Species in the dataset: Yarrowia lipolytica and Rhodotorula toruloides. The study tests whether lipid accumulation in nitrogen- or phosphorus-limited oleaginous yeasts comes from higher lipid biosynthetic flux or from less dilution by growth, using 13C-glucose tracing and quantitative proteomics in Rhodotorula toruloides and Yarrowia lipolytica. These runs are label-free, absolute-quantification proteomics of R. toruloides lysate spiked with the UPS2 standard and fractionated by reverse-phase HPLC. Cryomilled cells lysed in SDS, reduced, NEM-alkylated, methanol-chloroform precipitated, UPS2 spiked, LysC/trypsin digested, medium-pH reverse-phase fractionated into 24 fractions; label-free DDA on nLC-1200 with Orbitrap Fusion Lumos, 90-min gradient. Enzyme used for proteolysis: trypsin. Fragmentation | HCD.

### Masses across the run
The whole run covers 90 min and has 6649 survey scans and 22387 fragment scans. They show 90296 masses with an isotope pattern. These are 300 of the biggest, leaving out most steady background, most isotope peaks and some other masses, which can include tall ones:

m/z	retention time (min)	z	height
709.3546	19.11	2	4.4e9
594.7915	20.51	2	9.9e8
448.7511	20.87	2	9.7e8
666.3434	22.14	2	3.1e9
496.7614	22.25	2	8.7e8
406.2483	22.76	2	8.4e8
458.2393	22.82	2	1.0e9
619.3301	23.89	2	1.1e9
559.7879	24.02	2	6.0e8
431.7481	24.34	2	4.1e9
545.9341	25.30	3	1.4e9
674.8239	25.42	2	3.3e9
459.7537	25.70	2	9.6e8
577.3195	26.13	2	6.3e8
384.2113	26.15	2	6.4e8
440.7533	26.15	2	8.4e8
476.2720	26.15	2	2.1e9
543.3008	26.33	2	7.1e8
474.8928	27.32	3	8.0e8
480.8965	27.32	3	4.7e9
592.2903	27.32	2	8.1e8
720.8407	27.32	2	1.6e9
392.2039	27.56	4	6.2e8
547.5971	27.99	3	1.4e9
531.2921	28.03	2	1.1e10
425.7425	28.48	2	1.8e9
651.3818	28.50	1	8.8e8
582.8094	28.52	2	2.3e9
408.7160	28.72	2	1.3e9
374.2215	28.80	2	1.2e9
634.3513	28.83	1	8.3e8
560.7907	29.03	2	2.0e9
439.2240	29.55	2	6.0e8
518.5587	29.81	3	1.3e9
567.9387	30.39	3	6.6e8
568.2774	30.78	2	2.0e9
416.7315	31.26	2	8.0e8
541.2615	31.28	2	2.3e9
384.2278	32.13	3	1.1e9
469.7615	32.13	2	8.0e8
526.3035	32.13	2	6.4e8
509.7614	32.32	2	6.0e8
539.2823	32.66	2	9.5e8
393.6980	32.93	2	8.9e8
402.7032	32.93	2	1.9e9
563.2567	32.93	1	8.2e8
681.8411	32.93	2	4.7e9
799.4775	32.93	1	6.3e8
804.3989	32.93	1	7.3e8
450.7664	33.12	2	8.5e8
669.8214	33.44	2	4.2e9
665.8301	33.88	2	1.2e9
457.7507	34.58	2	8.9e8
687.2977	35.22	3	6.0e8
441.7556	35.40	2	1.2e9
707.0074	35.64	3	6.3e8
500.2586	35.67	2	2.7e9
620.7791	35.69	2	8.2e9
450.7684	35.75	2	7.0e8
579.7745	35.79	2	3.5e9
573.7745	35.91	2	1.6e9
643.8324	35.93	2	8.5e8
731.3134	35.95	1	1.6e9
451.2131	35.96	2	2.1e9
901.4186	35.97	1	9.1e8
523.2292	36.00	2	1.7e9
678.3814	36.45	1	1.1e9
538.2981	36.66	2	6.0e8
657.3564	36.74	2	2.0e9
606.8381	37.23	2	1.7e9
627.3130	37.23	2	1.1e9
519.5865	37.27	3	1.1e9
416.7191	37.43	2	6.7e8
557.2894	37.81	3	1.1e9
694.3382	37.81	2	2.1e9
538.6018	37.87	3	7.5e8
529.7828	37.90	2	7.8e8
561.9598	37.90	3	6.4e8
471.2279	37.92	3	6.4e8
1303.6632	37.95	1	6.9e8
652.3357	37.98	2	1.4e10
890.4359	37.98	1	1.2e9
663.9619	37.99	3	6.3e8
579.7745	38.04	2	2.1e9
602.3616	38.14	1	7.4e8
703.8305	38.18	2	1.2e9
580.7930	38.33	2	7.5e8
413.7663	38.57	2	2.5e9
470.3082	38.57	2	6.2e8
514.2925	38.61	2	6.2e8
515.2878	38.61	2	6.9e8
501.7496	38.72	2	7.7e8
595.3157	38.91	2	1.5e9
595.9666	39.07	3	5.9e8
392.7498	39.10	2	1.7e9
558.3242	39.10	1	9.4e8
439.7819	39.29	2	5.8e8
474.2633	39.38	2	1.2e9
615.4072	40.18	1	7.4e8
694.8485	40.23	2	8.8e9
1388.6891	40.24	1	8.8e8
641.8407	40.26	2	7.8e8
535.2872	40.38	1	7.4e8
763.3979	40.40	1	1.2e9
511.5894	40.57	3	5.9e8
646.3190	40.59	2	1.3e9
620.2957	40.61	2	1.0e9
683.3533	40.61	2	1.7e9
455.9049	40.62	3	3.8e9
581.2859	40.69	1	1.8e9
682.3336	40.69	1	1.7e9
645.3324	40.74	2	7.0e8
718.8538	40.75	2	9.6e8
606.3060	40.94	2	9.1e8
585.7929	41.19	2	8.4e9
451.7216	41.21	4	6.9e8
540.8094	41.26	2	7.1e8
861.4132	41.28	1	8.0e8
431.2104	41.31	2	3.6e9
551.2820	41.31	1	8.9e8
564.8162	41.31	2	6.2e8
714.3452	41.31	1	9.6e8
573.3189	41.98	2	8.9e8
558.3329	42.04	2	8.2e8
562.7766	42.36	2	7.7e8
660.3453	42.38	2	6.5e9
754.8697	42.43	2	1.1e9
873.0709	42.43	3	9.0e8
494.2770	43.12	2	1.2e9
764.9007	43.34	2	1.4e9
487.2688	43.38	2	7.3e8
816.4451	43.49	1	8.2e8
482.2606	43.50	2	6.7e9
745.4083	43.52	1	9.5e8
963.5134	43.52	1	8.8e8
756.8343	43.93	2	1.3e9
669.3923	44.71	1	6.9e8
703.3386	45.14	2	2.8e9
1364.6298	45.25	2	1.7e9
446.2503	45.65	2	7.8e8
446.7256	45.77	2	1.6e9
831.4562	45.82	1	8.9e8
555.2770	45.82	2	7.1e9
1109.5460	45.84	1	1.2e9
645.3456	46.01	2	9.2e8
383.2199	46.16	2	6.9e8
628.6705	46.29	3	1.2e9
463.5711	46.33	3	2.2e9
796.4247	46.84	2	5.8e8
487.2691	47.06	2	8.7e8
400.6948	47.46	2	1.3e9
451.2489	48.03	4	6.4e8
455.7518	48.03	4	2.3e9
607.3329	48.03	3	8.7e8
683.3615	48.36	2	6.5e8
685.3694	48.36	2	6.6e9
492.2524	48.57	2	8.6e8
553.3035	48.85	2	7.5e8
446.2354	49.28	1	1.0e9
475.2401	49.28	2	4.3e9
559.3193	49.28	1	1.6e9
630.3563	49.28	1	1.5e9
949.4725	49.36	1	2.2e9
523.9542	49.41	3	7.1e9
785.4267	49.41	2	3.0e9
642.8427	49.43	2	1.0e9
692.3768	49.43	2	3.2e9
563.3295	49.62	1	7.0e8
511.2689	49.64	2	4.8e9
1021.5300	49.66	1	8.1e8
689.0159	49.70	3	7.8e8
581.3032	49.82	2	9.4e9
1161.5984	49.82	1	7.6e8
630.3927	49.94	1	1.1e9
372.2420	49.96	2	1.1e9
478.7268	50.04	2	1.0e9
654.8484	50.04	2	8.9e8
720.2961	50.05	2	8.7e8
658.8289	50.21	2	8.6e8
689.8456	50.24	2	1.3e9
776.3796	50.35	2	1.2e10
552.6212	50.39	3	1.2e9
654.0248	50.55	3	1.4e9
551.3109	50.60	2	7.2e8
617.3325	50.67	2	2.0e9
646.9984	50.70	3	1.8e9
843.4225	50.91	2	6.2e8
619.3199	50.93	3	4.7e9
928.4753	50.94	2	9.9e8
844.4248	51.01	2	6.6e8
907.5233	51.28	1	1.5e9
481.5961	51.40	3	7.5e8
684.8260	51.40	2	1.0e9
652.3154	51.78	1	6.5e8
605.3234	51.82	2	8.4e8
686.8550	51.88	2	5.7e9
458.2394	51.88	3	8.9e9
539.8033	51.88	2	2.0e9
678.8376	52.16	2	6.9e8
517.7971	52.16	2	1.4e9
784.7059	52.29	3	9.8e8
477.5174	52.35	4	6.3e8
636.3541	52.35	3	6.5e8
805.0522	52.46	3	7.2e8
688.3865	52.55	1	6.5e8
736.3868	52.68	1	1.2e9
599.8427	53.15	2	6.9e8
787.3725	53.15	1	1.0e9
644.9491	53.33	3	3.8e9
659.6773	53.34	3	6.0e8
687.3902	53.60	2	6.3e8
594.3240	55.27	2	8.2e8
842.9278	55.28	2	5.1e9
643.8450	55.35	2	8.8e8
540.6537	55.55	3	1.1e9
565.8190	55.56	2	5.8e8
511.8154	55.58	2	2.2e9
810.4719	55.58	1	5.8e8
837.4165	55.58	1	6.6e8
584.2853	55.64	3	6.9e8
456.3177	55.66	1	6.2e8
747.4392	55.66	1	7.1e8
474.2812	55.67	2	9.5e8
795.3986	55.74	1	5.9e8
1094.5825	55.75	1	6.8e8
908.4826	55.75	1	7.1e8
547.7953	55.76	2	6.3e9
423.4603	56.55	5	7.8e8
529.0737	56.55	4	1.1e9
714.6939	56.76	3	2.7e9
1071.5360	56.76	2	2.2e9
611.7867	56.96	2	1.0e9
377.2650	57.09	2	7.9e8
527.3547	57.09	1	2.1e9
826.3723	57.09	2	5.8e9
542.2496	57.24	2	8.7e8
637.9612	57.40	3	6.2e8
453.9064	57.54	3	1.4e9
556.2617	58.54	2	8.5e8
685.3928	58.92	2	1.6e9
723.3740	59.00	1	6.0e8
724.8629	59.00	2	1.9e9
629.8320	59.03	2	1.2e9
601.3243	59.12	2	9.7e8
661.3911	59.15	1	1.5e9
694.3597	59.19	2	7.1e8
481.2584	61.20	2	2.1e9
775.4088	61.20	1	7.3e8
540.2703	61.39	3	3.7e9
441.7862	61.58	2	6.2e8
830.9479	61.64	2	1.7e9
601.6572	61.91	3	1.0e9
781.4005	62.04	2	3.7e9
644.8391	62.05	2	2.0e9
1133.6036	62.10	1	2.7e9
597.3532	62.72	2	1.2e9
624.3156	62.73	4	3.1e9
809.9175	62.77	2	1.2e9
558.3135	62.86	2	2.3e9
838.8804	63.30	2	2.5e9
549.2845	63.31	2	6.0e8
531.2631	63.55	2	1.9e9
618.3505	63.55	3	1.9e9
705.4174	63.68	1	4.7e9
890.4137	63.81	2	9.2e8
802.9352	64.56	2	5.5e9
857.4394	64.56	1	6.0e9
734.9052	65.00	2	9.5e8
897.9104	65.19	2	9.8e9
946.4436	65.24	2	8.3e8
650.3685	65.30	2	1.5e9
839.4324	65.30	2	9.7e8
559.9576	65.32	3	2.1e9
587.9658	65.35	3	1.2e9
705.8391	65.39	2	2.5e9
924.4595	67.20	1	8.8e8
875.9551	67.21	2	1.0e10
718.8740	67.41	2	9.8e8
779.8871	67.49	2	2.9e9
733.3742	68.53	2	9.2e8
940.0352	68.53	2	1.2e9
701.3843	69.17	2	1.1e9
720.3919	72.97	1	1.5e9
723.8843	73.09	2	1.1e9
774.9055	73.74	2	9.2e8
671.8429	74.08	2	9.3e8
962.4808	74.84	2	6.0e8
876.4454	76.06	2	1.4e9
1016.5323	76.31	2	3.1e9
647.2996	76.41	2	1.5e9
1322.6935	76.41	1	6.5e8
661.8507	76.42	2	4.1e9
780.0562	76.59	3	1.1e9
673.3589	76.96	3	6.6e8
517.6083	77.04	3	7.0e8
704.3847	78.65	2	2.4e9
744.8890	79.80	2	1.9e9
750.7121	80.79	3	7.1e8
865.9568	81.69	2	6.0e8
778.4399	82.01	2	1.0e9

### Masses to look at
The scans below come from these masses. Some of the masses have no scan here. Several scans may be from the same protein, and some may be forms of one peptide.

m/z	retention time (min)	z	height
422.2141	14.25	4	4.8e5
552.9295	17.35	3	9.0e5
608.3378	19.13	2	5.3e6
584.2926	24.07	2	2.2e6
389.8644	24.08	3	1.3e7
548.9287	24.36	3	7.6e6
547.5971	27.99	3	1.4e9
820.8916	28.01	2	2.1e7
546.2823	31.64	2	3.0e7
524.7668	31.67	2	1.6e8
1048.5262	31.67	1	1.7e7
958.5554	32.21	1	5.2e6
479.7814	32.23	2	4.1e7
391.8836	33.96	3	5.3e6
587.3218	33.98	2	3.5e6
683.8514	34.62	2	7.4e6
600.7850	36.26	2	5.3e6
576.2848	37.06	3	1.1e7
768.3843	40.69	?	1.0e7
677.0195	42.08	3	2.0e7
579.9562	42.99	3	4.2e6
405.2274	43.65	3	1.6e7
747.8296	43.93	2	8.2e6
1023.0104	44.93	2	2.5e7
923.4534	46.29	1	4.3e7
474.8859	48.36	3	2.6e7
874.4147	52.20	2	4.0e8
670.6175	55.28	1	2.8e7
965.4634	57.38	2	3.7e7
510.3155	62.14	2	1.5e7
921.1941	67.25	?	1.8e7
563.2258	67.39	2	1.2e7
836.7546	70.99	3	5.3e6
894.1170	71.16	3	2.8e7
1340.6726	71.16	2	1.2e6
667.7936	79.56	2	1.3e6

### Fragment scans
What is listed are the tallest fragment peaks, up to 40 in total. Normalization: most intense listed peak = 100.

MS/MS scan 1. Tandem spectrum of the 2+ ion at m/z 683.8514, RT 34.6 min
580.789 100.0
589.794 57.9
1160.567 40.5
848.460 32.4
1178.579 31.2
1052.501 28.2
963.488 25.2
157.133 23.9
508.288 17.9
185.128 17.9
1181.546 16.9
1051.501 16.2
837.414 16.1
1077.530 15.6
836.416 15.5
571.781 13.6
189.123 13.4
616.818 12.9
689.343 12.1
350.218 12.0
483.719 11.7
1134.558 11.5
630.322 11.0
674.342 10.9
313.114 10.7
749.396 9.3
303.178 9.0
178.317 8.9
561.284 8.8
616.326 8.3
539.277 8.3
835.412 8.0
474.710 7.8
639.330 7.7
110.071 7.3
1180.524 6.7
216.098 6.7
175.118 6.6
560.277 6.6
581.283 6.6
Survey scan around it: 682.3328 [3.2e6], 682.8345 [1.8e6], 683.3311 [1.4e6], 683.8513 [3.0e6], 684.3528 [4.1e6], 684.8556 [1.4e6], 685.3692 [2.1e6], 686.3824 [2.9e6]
Top candidate: VIHGTPSGVDNTVA
Estimated probability: 99%
Marked peaks:
189.123: y2
350.218: b3
508.288: b5
749.396: b8
848.460: b9
963.488: b10
1077.530: b11
1178.579: b12
589.794: b12 2+
639.330: b13 2+
1160.567: b12-H2O
580.789: b12-H2O 2+
581.283: b12-NH3 2+
630.322: b13-H2O 2+
216.098: internal NT
110.071: imm(H)

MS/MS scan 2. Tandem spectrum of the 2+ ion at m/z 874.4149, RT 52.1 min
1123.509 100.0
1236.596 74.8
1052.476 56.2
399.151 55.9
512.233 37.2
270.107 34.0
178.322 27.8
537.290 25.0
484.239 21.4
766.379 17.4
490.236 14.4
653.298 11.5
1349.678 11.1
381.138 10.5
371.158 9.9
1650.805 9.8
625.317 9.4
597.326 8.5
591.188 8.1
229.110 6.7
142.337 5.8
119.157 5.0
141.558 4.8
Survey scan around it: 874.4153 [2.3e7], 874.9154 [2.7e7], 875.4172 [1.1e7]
Top candidate: PGDEIIAGNDLYGGSNR
Estimated probability: 99%
Marked peaks:
490.236: y5
653.298: y6
766.379: y7
1052.476: y10
1123.509: y11
1236.596: y12
1349.678: y13
270.107: b3
399.151: b4
512.233: b5
625.317: b6
381.138: b4-H2O
371.158: a4
484.239: a5
597.326: a6

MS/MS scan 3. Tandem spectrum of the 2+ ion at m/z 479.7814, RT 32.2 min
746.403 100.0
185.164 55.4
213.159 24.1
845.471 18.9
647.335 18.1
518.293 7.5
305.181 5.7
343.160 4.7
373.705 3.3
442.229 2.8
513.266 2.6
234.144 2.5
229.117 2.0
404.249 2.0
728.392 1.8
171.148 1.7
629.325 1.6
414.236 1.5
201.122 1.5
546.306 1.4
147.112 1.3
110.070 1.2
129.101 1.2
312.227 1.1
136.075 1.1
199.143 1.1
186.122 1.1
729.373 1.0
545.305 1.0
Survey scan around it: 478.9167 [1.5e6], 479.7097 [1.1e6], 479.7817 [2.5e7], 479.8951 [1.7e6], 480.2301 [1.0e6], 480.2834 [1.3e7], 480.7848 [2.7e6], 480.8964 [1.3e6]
Top candidate: IVVENVASK
Estimated probability: 99%
Marked peaks:
147.112: y1
234.144: y2
305.181: y3
404.249: y4
518.293: y5
647.335: y6
746.403: y7
373.705: y7 2+
845.471: y8
213.159: b2
312.227: b3
129.101: y1-H2O
629.325: y6-H2O
728.392: y7-H2O
729.373: y7-NH3
414.236: y8-H2O 2+
185.164: a2
171.148: internal VV-CO
199.143: internal VV
201.122: internal VE-CO
229.117: internal VE
343.160: internal VEN
442.229: internal VVEN

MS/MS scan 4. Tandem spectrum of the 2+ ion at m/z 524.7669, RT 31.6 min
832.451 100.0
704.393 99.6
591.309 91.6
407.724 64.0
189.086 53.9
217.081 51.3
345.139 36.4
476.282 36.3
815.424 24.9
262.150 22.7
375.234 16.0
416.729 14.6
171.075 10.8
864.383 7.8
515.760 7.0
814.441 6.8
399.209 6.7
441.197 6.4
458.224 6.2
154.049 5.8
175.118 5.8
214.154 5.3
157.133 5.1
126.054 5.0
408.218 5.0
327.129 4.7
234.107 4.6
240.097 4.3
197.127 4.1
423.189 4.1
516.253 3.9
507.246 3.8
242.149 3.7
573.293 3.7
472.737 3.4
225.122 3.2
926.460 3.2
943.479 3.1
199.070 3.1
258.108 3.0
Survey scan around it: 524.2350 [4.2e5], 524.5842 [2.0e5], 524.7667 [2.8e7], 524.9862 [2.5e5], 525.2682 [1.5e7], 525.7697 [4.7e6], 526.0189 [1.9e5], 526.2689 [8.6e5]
Top candidate: SEQLDTLSR
Estimated probability: 99%
Marked peaks:
175.118: y1
262.150: y2
375.234: y3
476.282: y4
591.309: y5
704.393: y6
832.451: y7
416.729: y7 2+
217.081: b2
345.139: b3
458.224: b4
573.293: y5-H2O
814.441: y7-H2O
815.424: y7-NH3
407.724: y7-H2O 2+
408.218: y7-NH3 2+
943.479: y8-H2O
472.737: y8-NH3 2+
199.070: b2-H2O
327.129: b3-H2O
441.197: b4-NH3
189.086: a2
515.760: prec-H2O 2+
516.253: prec-NH3 2+
214.154: internal QL-CO
240.097: internal EQ-H2O
242.149: internal QL
258.108: internal EQ

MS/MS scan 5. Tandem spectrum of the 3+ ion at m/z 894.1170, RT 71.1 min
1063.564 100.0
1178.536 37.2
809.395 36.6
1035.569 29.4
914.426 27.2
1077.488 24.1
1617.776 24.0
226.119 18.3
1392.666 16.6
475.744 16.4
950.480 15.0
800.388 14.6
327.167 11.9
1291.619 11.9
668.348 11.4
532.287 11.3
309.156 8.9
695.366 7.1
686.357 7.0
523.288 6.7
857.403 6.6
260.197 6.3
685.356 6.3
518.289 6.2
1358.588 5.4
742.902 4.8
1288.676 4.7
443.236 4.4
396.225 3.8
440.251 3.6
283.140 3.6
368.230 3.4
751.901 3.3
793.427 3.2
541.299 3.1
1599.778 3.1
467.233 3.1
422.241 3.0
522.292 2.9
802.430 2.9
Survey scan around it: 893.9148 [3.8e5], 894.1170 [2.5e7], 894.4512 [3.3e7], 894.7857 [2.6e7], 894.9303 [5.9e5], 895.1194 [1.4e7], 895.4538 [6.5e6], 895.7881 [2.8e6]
Top candidate: TANRPQPQGIPQTLTYGGDYFDIK
Estimated probability: 99%
Marked peaks:
260.197: y2
522.292: y4
685.356: y5
800.388: y6
857.403: y7
914.426: y8
1077.488: y9
1178.536: y10
1291.619: y11
1392.666: y12
1617.776: y14
809.395: y14 2+
443.236: b4
668.348: b6
950.480: b9
475.744: b9 2+
1063.564: b10
532.287: b10 2+
1288.676: b12
695.366: b13 2+
751.901: b14 2+
802.430: b15 2+
1599.778: y14-H2O
467.233: b9-NH3 2+
686.357: b13-H2O 2+
742.902: b14-H2O 2+
793.427: b15-H2O 2+
1035.569: a10
226.119: internal PQ
283.140: internal PQG
309.156: internal PQT-H2O
327.167: internal PQT
396.225: internal PQGI
440.251: internal IPQT
541.299: internal PQTLT

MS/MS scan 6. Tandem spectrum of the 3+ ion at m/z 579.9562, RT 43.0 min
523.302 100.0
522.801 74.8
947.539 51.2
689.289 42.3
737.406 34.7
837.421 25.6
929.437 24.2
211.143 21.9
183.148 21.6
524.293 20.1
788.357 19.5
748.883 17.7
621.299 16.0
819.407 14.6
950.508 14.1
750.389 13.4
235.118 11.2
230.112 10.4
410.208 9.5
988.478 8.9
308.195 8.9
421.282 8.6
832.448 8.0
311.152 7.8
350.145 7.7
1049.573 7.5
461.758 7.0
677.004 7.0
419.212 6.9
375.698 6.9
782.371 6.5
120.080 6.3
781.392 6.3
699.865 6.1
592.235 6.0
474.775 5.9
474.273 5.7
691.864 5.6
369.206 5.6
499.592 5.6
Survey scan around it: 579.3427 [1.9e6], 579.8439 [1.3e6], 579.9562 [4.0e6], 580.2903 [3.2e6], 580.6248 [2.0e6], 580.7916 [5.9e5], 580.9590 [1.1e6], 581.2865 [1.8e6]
Top candidate: AQRPAPESIVPHDYSA
Estimated probability: 99%
Marked peaks:
592.235: y5
689.289: y6
788.357: y7
988.478: y9
524.293: b5
750.389: b7
375.698: b7 2+
837.421: b8
419.212: b8 2+
950.508: b9
1049.573: b10
699.865: b13 2+
781.392: b14 2+
819.407: b8-H2O
410.208: b8-H2O 2+
350.145: internal PHD

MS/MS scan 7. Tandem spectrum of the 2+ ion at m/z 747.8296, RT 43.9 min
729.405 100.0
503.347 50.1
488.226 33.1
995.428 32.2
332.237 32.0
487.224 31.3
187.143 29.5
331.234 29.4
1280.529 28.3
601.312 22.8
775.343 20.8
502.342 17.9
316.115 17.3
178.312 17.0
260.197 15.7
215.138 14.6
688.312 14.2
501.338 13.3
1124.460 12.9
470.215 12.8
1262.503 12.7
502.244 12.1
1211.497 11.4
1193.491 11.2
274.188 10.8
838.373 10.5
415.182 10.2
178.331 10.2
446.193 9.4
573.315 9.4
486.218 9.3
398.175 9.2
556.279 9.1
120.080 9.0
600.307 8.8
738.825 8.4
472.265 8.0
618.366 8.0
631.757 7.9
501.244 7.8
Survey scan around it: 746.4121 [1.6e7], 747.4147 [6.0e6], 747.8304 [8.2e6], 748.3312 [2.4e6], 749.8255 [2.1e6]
Top candidate: no reliable match

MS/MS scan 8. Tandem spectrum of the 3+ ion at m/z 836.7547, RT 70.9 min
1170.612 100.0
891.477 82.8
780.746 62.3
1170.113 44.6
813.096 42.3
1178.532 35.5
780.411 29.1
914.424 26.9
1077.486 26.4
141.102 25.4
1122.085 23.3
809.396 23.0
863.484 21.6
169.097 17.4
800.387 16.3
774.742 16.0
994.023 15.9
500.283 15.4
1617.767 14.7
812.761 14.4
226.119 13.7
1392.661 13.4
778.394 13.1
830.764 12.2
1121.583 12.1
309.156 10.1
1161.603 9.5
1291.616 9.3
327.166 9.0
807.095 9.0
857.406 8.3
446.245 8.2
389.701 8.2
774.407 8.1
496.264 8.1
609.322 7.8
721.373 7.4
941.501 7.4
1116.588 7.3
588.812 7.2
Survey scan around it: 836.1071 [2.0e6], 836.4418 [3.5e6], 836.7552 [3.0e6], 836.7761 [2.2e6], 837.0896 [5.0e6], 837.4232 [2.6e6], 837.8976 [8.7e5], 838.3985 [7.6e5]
Against scan 5, the neutral mass is about 172.09 Da lighter. Shared peaks include scan 5's y7, y8, y9, y10, y11, y12, y14 and y14 2+. Moved by the same mass, divided by the ion's charge: that scan's b6 to 496.264 (b4 here), b9 to 778.394 (b7 here), b9 2+ to 389.701 (b7 2+ here), b10 to 891.477 (b8 here), b10 2+ to 446.245 (b8 2+ here).
Top candidate: NRPQPQGIPQTLTYGGDYFDIK
Estimated probability: 99%
Marked peaks:
800.387: y6
857.406: y7
914.424: y8
1077.486: y9
1178.532: y10
1291.616: y11
1392.661: y12
1617.767: y14
809.396: y14 2+
496.264: b4
721.373: b6
778.394: b7
389.701: b7 2+
891.477: b8
446.245: b8 2+
1116.588: b10
609.322: b11 2+
863.484: a8
309.156: internal PQT-H2O
327.166: internal PQT

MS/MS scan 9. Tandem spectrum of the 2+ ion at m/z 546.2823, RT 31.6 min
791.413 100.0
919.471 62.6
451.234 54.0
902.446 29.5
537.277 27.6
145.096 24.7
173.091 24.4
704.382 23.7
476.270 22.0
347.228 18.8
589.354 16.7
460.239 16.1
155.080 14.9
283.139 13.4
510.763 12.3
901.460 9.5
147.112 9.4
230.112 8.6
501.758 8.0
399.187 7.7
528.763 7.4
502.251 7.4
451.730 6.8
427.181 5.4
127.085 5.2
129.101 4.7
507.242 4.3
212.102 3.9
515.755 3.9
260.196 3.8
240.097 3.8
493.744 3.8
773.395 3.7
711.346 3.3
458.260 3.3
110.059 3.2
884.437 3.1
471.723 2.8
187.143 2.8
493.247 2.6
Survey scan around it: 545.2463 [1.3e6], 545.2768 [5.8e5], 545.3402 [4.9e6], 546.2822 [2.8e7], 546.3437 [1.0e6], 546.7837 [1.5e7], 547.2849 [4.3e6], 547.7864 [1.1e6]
Top candidate: ATQSDIESLK
Estimated probability: 65%
Also possible: ATQSDLESLK - 35%
Marked peaks under the best match:
147.112: y1
260.196: y2
347.228: y3
476.270: y4
589.354: y5
704.382: y6
791.413: y7
919.471: y8
460.239: y8 2+
510.763: y9 2+
173.091: b2
129.101: y1-H2O
458.260: y4-H2O
773.395: y7-H2O
901.460: y8-H2O
902.446: y8-NH3
451.234: y8-H2O 2+
451.730: y8-NH3 2+
501.758: y9-H2O 2+
502.251: y9-NH3 2+
155.080: b2-H2O
283.139: b3-H2O
145.096: a2
537.277: prec-H2O 2+
212.102: internal TQ-H2O
230.112: internal TQ

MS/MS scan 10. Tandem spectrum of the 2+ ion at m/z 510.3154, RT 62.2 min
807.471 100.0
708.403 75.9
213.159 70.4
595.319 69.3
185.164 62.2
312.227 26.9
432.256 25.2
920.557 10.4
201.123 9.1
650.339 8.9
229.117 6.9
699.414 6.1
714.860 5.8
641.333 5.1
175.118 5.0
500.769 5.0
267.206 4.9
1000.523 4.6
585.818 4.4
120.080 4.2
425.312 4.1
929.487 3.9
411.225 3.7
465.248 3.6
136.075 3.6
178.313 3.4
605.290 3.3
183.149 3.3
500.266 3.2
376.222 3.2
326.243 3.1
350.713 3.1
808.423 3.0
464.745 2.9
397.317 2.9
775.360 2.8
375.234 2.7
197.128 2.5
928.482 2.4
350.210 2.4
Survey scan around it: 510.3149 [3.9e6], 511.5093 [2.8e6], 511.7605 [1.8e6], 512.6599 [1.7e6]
Top candidate: VLVLYGSLR
Estimated probability: 99%
Marked peaks:
175.118: y1
375.234: y3
432.256: y4
595.319: y5
708.403: y6
807.471: y7
920.557: y8
213.159: b2
312.227: b3
425.312: b4
185.164: a2
397.317: a4
201.123: internal SL
326.243: internal LVL
376.222: internal VLY
136.075: imm(Y)

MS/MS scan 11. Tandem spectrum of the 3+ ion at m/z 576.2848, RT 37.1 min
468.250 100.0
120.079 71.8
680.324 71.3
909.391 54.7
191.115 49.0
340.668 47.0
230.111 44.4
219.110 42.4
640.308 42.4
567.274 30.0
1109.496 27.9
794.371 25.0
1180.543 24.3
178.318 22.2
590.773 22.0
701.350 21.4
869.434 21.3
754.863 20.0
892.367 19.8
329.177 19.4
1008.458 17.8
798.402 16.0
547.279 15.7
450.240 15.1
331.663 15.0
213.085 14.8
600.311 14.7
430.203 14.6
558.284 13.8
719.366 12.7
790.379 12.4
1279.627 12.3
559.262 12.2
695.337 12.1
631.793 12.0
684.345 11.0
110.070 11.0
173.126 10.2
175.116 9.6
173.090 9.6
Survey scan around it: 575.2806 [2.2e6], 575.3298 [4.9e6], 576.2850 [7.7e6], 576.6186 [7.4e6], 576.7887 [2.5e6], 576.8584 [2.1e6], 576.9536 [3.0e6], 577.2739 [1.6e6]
Top candidate: FATQVATVDNPDPSHK
Estimated probability: 99%
Marked peaks:
468.250: y4
680.324: y6
340.668: y6 2+
794.371: y7
909.391: y8
1008.458: y9
1109.496: y10
1180.543: y11
590.773: y11 2+
1279.627: y12
640.308: y12 2+
754.863: y14 2+
790.379: y15 2+
219.110: b2
547.279: b5
719.366: b7
450.240: y4-H2O
331.663: y6-H2O 2+
892.367: y8-NH3
631.793: y12-NH3 2+
695.337: y13-H2O 2+
430.203: b4-H2O
600.311: b6-H2O
701.350: b7-H2O
191.115: a2
173.090: internal AT
213.085: internal PD
230.111: internal TQ
329.177: internal TQV
110.070: imm(H)
120.079: imm(F)

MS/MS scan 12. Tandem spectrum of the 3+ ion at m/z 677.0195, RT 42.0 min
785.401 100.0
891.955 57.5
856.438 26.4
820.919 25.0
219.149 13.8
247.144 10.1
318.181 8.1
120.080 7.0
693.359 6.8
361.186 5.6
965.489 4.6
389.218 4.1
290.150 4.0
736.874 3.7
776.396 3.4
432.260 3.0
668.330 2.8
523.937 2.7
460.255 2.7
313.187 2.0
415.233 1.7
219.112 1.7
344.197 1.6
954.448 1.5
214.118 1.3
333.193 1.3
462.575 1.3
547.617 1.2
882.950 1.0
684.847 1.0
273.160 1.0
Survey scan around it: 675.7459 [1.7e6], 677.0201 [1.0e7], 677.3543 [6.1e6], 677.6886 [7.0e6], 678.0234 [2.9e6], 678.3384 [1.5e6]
Top candidate: VFAAAPSPSLSSSPSQSRPR
Estimated probability: 90%
Marked peaks:
693.359: y13 2+
736.874: y14 2+
785.401: y15 2+
820.919: y16 2+
856.438: y17 2+
891.955: y18 2+
965.489: y19 2+
247.144: b2
318.181: b3
389.218: b4
460.255: b5
684.847: y13-NH3 2+
776.396: y15-H2O 2+
882.950: y18-H2O 2+
219.149: a2
432.260: a5
214.118: internal AAA
219.112: internal FA
290.150: internal FAA
361.186: internal FAAA
120.080: imm(F)

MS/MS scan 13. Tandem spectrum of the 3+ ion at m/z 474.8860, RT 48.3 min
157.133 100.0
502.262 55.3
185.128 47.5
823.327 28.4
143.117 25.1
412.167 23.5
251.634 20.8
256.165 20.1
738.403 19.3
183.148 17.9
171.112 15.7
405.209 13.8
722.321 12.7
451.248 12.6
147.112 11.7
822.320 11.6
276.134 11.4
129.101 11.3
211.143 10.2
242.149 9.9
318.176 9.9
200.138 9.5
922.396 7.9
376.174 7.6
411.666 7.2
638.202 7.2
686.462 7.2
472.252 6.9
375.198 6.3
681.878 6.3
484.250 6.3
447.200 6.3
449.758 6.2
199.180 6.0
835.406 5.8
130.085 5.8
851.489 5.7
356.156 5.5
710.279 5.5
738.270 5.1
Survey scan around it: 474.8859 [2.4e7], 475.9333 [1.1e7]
Top candidate: no reliable match

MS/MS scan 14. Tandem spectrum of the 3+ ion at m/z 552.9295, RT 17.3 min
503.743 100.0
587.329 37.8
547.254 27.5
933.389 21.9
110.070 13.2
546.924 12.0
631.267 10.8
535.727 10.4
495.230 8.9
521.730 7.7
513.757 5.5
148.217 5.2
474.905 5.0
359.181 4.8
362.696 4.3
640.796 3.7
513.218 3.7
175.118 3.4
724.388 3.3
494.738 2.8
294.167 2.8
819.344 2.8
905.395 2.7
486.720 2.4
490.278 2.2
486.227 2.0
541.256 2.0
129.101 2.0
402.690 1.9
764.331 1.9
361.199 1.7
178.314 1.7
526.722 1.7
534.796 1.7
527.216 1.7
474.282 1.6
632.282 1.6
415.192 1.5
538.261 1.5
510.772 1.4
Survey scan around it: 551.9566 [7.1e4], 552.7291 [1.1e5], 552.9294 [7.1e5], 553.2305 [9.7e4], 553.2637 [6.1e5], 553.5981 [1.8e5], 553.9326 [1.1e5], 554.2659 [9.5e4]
Top candidate: REETDTSNHPLW(ox)R
Estimated probability: 65%
Also possible: REETDTSNHP(ox)LWR - 10%; another sequence or form - 25%
Marked peaks under the best match:
175.118: y1
490.278: y3
587.329: y4
294.167: y4 2+
724.388: y5
362.696: y5 2+
513.757: y8 2+
415.192: b3
631.267: b5
819.344: b7
933.389: b8
535.727: b9 2+
640.796: b11 2+
359.181: y2-H2O
526.722: b9-H2O 2+
527.216: b9-NH3 2+
632.282: b11-NH3 2+
905.395: a8
546.924: prec-H2O 3+
547.254: prec-NH3 3+
110.070: imm(H)

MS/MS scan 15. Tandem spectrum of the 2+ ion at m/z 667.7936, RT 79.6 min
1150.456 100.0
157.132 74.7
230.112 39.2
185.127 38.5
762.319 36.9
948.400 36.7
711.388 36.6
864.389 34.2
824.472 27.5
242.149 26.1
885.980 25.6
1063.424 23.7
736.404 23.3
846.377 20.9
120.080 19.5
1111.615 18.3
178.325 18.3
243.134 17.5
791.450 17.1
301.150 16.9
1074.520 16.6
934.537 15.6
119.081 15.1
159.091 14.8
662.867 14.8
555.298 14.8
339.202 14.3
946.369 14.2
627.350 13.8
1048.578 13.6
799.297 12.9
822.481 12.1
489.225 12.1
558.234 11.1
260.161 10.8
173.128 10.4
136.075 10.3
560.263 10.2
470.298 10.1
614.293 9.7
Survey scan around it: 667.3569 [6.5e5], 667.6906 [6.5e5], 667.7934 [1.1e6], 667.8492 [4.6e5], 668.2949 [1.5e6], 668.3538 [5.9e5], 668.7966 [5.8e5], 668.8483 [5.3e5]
Top candidate: ALSDWSDAHFW
Estimated probability: 99%
Marked peaks:
489.225: y3
560.263: y4
762.319: y6
948.400: y7
1063.424: y8
1150.456: y9
185.127: b2
157.132: a2
120.080: imm(F)
159.091: imm(W)

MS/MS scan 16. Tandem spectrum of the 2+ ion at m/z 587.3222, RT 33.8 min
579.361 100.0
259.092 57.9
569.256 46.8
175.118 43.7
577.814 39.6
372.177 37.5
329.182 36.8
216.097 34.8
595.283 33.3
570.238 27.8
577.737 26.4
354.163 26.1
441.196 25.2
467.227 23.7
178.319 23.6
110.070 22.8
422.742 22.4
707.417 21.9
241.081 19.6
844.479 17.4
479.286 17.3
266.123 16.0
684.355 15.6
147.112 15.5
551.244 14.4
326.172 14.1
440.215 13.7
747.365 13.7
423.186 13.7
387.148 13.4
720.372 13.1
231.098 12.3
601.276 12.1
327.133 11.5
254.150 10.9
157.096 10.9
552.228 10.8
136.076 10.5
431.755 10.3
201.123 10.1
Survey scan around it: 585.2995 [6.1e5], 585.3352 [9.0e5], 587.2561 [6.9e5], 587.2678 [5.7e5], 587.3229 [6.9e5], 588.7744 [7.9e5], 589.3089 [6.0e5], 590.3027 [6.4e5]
Top candidate: SEIHQPPLPR
Estimated probability: 98%
Marked peaks:
175.118: y1
579.361: y5
707.417: y6
844.479: y7
422.742: y7 2+
479.286: y8 2+
467.227: b4
595.283: b5
110.070: imm(H)

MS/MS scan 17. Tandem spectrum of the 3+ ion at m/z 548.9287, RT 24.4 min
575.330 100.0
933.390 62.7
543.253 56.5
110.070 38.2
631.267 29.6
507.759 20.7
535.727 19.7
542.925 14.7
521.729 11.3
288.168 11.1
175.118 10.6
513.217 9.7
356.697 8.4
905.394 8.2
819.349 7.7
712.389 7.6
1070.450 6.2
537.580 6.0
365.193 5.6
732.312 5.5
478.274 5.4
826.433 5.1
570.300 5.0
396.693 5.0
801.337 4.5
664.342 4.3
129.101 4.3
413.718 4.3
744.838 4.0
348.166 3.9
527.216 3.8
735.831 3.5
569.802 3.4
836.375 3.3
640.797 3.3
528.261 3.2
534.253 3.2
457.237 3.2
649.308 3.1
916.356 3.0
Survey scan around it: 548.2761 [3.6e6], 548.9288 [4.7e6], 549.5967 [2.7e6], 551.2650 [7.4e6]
Top candidate: REETDTSNHPLW(kyn)R
Estimated probability: 90%
Marked peaks:
175.118: y1
365.193: y2
478.274: y3
575.330: y4
288.168: y4 2+
712.389: y5
356.697: y5 2+
826.433: y6
413.718: y6 2+
457.237: y7 2+
507.759: y8 2+
744.838: y12 2+
631.267: b5
732.312: b6
819.349: b7
933.390: b8
1070.450: b9
535.727: b9 2+
640.797: b11 2+
735.831: b12 2+
348.166: y2-NH3
801.337: b7-H2O
916.356: b8-NH3
527.216: b9-NH3 2+
905.394: a8
542.925: prec-H2O 3+
543.253: prec-NH3 3+
110.070: imm(H)

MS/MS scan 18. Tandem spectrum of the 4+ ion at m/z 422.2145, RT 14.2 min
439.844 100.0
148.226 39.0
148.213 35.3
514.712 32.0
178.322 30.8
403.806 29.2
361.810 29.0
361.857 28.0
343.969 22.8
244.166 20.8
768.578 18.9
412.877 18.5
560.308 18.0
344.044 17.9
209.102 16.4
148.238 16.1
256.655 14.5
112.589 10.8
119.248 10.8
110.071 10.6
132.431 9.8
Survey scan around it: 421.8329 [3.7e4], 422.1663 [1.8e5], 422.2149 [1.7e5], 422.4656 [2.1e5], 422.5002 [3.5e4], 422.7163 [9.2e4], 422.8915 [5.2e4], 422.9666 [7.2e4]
Top candidate: AHGGITTHHVDTTNPK
Estimated probability: 60%
Also possible: another sequence or form - 40%
Marked peaks:
244.166: y2
560.308: y5
209.102: b2
110.071: imm(H)

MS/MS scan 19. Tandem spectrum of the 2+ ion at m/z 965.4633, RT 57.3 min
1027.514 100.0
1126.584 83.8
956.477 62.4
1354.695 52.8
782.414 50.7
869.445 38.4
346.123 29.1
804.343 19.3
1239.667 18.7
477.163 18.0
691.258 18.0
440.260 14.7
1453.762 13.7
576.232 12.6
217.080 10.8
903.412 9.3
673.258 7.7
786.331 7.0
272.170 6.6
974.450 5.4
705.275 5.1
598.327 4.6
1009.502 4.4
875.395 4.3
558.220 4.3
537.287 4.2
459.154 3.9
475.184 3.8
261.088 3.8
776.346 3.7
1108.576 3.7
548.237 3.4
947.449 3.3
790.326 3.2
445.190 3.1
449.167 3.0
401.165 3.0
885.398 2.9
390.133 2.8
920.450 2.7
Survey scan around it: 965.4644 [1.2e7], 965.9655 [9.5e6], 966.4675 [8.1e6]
Top candidate: SEEMVDIVASSPSGTPAPR
Estimated probability: 99%
Marked peaks:
272.170: y2
440.260: y4
598.327: y6
782.414: y8
869.445: y9
956.477: y10
1027.514: y11
1126.584: y12
1239.667: y13
1354.695: y14
1453.762: y15
217.080: b2
346.123: b3
477.163: b4
576.232: b5
691.258: b6
804.343: b7
903.412: b8
974.450: b9
1009.502: y11-H2O
1108.576: y12-H2O
459.154: b4-H2O
558.220: b5-H2O
786.331: b7-H2O
885.398: b8-H2O
449.167: a4
548.237: a5
776.346: a7
261.088: internal EM
390.133: internal EEM
475.184: internal EMVD

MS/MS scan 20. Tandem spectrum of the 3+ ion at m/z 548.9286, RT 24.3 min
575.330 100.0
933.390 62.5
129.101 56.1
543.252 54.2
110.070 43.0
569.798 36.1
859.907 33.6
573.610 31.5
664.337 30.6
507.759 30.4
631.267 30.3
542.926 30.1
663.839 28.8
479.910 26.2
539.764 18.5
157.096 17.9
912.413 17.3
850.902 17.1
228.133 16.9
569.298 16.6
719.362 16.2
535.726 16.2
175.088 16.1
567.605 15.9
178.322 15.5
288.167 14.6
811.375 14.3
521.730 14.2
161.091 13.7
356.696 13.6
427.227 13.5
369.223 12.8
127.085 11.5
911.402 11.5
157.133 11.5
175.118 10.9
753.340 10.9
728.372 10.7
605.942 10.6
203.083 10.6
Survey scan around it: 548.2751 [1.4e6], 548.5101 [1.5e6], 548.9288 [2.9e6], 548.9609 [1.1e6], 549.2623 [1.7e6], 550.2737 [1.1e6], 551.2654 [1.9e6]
Top candidate: REETDTSNHPLW(kyn)R
Estimated probability: 40%
Also possible: another sequence or form - 60%
Marked peaks:
175.118: y1
575.330: y4
288.167: y4 2+
356.696: y5 2+
507.759: y8 2+
631.267: b5
933.390: b8
535.726: b9 2+
542.926: prec-H2O 3+
543.252: prec-NH3 3+
110.070: imm(H)

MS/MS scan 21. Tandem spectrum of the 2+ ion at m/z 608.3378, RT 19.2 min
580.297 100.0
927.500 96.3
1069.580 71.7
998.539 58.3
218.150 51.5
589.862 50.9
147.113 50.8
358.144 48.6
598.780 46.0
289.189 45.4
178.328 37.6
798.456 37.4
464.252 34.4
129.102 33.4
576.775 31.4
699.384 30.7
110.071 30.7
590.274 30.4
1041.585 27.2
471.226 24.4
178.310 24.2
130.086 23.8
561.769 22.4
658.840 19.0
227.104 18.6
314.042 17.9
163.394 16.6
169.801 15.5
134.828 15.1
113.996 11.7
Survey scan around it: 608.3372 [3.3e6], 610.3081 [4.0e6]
Top candidate: LRTQAEVEAAK
Estimated probability: 99%
Marked peaks:
147.113: y1
218.150: y2
289.189: y3
699.384: b6
798.456: b7
927.500: b8
464.252: b8 2+
998.539: b9
1069.580: b10
129.102: y1-H2O
130.086: y1-NH3
1041.585: a10

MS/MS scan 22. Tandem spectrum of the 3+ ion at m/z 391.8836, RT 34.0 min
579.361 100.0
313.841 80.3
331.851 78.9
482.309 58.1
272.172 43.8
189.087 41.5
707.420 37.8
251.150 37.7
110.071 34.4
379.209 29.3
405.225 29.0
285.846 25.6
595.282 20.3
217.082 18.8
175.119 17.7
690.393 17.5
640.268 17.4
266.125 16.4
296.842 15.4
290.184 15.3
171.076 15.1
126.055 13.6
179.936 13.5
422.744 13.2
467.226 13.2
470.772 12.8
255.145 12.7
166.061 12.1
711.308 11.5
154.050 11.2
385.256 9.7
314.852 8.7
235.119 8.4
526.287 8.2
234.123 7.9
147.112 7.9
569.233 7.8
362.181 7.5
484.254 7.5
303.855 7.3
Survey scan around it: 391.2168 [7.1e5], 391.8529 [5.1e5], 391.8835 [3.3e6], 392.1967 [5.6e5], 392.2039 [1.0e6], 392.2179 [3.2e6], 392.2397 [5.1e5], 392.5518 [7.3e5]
The same neutral mass as scan 16, in a different charge state and at about the same time. Recurring here: that scan's b4, b5, y1, y5, y6 and y7 2+.
Top candidate: SEIHQPPLPR
Estimated probability: 99%
Marked peaks:
175.119: y1
272.172: y2
385.256: y3
482.309: y4
579.361: y5
290.184: y5 2+
707.420: y6
422.744: y7 2+
217.082: b2
467.226: b4
595.282: b5
255.145: y2-NH3
690.393: y6-NH3
470.772: y8-NH3 2+
189.087: a2
251.150: internal IH
266.125: internal HQ
379.209: internal IHQ
110.071: imm(H)

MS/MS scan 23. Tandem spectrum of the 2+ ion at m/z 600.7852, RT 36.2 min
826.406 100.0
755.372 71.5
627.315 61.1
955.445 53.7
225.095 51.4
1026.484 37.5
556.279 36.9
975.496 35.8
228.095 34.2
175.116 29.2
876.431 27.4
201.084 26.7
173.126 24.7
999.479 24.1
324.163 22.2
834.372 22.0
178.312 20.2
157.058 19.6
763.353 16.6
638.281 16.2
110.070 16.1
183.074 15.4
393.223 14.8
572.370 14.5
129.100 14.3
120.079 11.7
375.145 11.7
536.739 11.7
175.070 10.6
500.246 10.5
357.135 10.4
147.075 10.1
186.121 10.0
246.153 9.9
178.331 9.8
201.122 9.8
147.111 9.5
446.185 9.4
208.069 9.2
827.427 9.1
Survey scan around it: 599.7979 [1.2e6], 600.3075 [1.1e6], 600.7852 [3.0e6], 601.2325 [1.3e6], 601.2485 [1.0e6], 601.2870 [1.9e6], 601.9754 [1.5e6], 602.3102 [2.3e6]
Top candidate: SSAEAQAYFAR
Estimated probability: 99%
Marked peaks:
175.116: y1
246.153: y2
393.223: y3
556.279: y4
627.315: y5
755.372: y6
826.406: y7
955.445: y8
1026.484: y9
175.070: b2
375.145: b4
446.185: b5
157.058: b2-H2O
228.095: b3-H2O
357.135: b4-H2O
147.075: a2
183.074: internal AE-H2O
201.084: internal AE
120.079: imm(F)

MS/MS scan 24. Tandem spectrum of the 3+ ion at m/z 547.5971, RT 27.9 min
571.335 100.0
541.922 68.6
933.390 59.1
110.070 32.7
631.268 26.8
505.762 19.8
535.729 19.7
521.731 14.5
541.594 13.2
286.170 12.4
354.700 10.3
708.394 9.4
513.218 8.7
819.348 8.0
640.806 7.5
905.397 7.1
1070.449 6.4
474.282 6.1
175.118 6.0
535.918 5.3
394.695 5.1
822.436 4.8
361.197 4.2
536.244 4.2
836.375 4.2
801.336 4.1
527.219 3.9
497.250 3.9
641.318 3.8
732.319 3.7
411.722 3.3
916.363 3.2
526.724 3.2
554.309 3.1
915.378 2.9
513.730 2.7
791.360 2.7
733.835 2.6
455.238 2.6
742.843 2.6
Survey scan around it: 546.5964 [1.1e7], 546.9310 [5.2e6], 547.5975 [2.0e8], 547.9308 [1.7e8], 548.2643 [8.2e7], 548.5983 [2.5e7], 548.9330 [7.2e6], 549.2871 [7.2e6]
Compared with scan 17, this peptide measures about 3.99 Da lighter. Recurring here: that scan's b5, b6, b7, b8, b9, b9 2+ and y1. Moved by the same mass, divided by the ion's charge: that scan's b12 2+ to 733.835, y2 to 361.197, y3 to 474.282, y4 to 571.335, y4 2+ to 286.170.
Top candidate: REETDTSNHPLWR
Estimated probability: 99%
Marked peaks:
175.118: y1
361.197: y2
474.282: y3
571.335: y4
286.170: y4 2+
708.394: y5
354.700: y5 2+
822.436: y6
411.722: y6 2+
455.238: y7 2+
505.762: y8 2+
742.843: y12 2+
631.268: b5
732.319: b6
819.348: b7
933.390: b8
1070.449: b9
535.729: b9 2+
733.835: b12 2+
554.309: y4-NH3
497.250: y8-NH3 2+
801.336: b7-H2O
915.378: b8-H2O
916.363: b8-NH3
526.724: b9-H2O 2+
527.219: b9-NH3 2+
905.397: a8
541.594: prec-H2O 3+
541.922: prec-NH3 3+
110.070: imm(H)

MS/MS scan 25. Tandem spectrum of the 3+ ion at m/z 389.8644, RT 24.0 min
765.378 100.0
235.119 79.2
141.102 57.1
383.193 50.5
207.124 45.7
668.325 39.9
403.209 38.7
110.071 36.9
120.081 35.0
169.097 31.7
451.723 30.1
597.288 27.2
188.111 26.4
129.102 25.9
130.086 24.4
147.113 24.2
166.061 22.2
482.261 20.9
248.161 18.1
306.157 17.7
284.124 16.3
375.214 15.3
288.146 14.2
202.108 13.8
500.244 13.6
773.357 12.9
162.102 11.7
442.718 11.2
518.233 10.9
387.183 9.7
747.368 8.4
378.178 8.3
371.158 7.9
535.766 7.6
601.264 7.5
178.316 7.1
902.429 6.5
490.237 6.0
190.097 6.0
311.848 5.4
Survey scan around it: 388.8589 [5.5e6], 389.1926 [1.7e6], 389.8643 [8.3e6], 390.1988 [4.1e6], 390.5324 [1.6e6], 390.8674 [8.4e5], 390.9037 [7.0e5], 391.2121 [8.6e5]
Top candidate: PAPHPADSFTK
Estimated probability: 99%
Marked peaks:
147.113: y1
248.161: y2
482.261: y4
597.288: y5
668.325: y6
765.378: y7
383.193: y7 2+
902.429: y8
451.723: y8 2+
500.244: y9 2+
535.766: y10 2+
169.097: b2
403.209: b4
202.108: b4 2+
773.357: b8
387.183: b8 2+
129.102: y1-H2O
130.086: y1-NH3
747.368: y7-H2O
442.718: y8-H2O 2+
378.178: b8-H2O 2+
141.102: a2
375.214: a4
207.124: internal PH-CO
235.119: internal PH
284.124: internal PAD
306.157: internal APH
371.158: internal PADS
518.233: internal PHPAD
110.071: imm(H)
120.081: imm(F)

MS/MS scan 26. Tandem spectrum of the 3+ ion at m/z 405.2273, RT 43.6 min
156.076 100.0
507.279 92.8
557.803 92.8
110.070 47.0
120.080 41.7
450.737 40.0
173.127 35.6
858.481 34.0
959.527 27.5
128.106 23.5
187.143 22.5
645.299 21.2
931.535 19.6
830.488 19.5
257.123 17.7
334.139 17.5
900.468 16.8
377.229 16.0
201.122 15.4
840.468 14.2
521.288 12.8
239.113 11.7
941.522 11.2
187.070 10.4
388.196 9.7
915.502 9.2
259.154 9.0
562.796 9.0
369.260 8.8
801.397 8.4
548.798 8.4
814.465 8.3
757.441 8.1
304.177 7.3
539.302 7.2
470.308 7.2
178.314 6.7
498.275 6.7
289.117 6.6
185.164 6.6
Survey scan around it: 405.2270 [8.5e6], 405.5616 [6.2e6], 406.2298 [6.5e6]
Top candidate: VTLVRPGFSTH
Estimated probability: 99%
Marked peaks:
156.076: y1
257.123: y2
645.299: y6
801.397: y7
900.468: y8
450.737: y8 2+
507.279: y9 2+
557.803: y10 2+
201.122: b2
239.113: y2-H2O
498.275: y9-H2O 2+
548.798: y10-H2O 2+
521.288: b10-NH3 2+
173.127: a2
369.260: internal LVR
470.308: internal TLVR
110.070: imm(H)
120.080: imm(F)

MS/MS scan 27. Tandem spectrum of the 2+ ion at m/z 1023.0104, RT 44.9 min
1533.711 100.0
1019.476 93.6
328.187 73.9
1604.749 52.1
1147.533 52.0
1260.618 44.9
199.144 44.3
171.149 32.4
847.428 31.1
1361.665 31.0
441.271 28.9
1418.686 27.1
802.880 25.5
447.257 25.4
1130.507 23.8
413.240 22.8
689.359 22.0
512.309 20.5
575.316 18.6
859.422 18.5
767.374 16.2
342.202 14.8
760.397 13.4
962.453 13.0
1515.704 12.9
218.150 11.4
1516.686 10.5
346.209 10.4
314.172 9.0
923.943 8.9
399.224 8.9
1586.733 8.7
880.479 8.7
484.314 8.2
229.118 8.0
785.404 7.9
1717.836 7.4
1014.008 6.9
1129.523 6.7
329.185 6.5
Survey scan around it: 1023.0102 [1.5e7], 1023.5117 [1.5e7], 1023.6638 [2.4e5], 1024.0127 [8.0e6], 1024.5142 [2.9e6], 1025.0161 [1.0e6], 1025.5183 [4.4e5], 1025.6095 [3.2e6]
Top candidate: VVELAN(deam)GTLQGDSANGATQAK
Estimated probability: 99%
Marked peaks:
218.150: y2
346.209: y3
447.257: y4
575.316: y6
689.359: y7
760.397: y8
847.428: y9
962.453: y10
1019.476: y11
1147.533: y12
1260.618: y13
1361.665: y14
1418.686: y15
1533.711: y16
1604.749: y17
802.880: y17 2+
1717.836: y18
859.422: y18 2+
923.943: y19 2+
199.144: b2
328.187: b3
441.271: b4
512.309: b5
785.404: b8
329.185: y3-NH3
1129.523: y12-H2O
1130.507: y12-NH3
1515.704: y16-H2O
1516.686: y16-NH3
1586.733: y17-H2O
880.479: b9-H2O
171.149: a2
484.314: a5
1014.008: prec-H2O 2+
229.118: internal VE
314.172: internal ELA
342.202: internal VEL
413.240: internal VELA

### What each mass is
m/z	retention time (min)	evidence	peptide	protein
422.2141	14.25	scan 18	AHGGITTHHVDTTNPK (uncertain)	Cystathionine beta-lyase (A0A0K3C736), if the peptide is right
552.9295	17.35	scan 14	REETDTSNHPLW(ox)R (uncertain)	Large ribosomal subunit protein uL29m (A0A0K3CPB7), if the peptide is right
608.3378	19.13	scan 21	LRTQAEVEAAK	RHTO0S22e01508g1_1 (A0A061BPP9)
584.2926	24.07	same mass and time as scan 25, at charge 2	PAPHPADSFTK	3'-5' exonuclease domain-containing protein (A0A0K3C696)
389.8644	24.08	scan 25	PAPHPADSFTK	3'-5' exonuclease domain-containing protein (A0A0K3C696)
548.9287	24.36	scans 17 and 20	REETDTSNHPLW(kyn)R	Large ribosomal subunit protein uL29m (A0A0K3CPB7)
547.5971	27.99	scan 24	REETDTSNHPLWR	Large ribosomal subunit protein uL29m (A0A0K3CPB7)
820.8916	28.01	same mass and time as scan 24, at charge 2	REETDTSNHPLWR	Large ribosomal subunit protein uL29m (A0A0K3CPB7)
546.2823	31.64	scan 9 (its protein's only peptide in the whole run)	ATQSDIESLK (I or L uncertain)	Snare protein syntaxin 18/UFE1 (A0A0K3CKT9) (rests on one peptide)
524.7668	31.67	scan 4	SEQLDTLSR	Cystathionine beta-lyase (A0A0K3C736)
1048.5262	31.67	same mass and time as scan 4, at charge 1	SEQLDTLSR	Cystathionine beta-lyase (A0A0K3C736)
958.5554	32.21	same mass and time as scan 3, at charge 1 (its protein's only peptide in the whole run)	IVVENVASK	BY PROTMAP: gi|342319585|gb|EGU11532.1| putative Chromatin remodeling complex subunit Arp5 [Rhodotorula glutinis ATCC 204091] (A0A0K3CC32) (rests on one peptide)
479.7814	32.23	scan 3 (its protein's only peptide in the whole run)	IVVENVASK	BY PROTMAP: gi|342319585|gb|EGU11532.1| putative Chromatin remodeling complex subunit Arp5 [Rhodotorula glutinis ATCC 204091] (A0A0K3CC32) (rests on one peptide)
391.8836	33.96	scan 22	SEIHQPPLPR	Large ribosomal subunit protein uL29m (A0A0K3CPB7)
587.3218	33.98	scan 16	SEIHQPPLPR	Large ribosomal subunit protein uL29m (A0A0K3CPB7)
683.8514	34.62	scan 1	VIHGTPSGVDNTVA	Cystathionine beta-lyase (A0A0K3C736)
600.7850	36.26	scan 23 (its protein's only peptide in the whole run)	SSAEAQAYFAR	SWR1-complex protein 5 (A0A2T0A9K7) (rests on one peptide)
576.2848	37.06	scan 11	FATQVATVDNPDPSHK	Cystathionine beta-lyase (A0A0K3C736)
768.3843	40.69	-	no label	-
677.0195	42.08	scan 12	VFAAAPSPSLSSSPSQSRPR	Cystathionine beta-lyase (A0A0K3C736)
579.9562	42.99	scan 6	AQRPAPESIVPHDYSA	3'-5' exonuclease domain-containing protein (A0A0K3C696)
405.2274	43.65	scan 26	VTLVRPGFSTH	Copper radical oxidase (A0A0K3CJF1)
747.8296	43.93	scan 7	no label	-
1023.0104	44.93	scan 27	VVELAN(deam)GTLQGDSANGATQAK	Cystathionine beta-lyase (A0A0K3C736)
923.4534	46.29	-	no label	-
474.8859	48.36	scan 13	no label	-
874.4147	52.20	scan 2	PGDEIIAGNDLYGGSNR	Cystathionine beta-lyase (A0A0K3C736)
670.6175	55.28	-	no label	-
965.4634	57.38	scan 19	SEEMVDIVASSPSGTPAPR	Cystathionine beta-lyase (A0A0K3C736)
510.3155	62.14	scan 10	VLVLYGSLR	RHTO0S22e01508g1_1 (A0A061BPP9)
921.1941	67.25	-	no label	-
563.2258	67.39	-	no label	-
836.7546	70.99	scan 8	NRPQPQGIPQTLTYGGDYFDIK	Copper radical oxidase (A0A0K3CJF1)
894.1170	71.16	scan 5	TANRPQPQGIPQTLTYGGDYFDIK	Copper radical oxidase (A0A0K3CJF1)
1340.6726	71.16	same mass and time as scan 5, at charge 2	TANRPQPQGIPQTLTYGGDYFDIK	Copper radical oxidase (A0A0K3CJF1)
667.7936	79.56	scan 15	ALSDWSDAHFW	RHTO0S22e01508g1_1 (A0A061BPP9)

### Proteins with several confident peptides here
- Scans 1, 2, 4, 11, 12, 19 and 27: 7 peptides of Cystathionine beta-lyase (FGENESH: predicted gene_1.343, A0A0K3C736). These scans cover residues 34-49, 117-133, 439-459, 657-670, 755-763, 1763-1782 and 1907-1925 of its 2165 residues. Scan 18 may belong here too.
- Scans 5, 8 and 26: 3 peptides of Copper radical oxidase (FGENESH: predicted gene_8.361, A0A0K3CJF1). These scans cover residues 455-478 and 495-505 of its 658 residues.
- Scans 6 and 25: 2 peptides of 3'-5' exonuclease domain-containing protein (FGENESH: predicted gene_2.234, A0A0K3C696). These scans cover residues 260-270 and 883-898 of its 966 residues.
- Scans 10, 15 and 21: 3 peptides of RHTO0S22e01508g1_1 (RHTO0S_22e01508g, A0A061BPP9). These scans cover residues 102-110, 159-169 and 299-309 of its 319 residues.
- Scans 16, 17, 22 and 24: 2 peptides of Large ribosomal subunit protein uL29m (FGENESH: predicted gene_14.229, A0A0K3CPB7). These scans cover residues 69-78 and 84-96 of its 291 residues. Scans 14 and 20 may belong here too.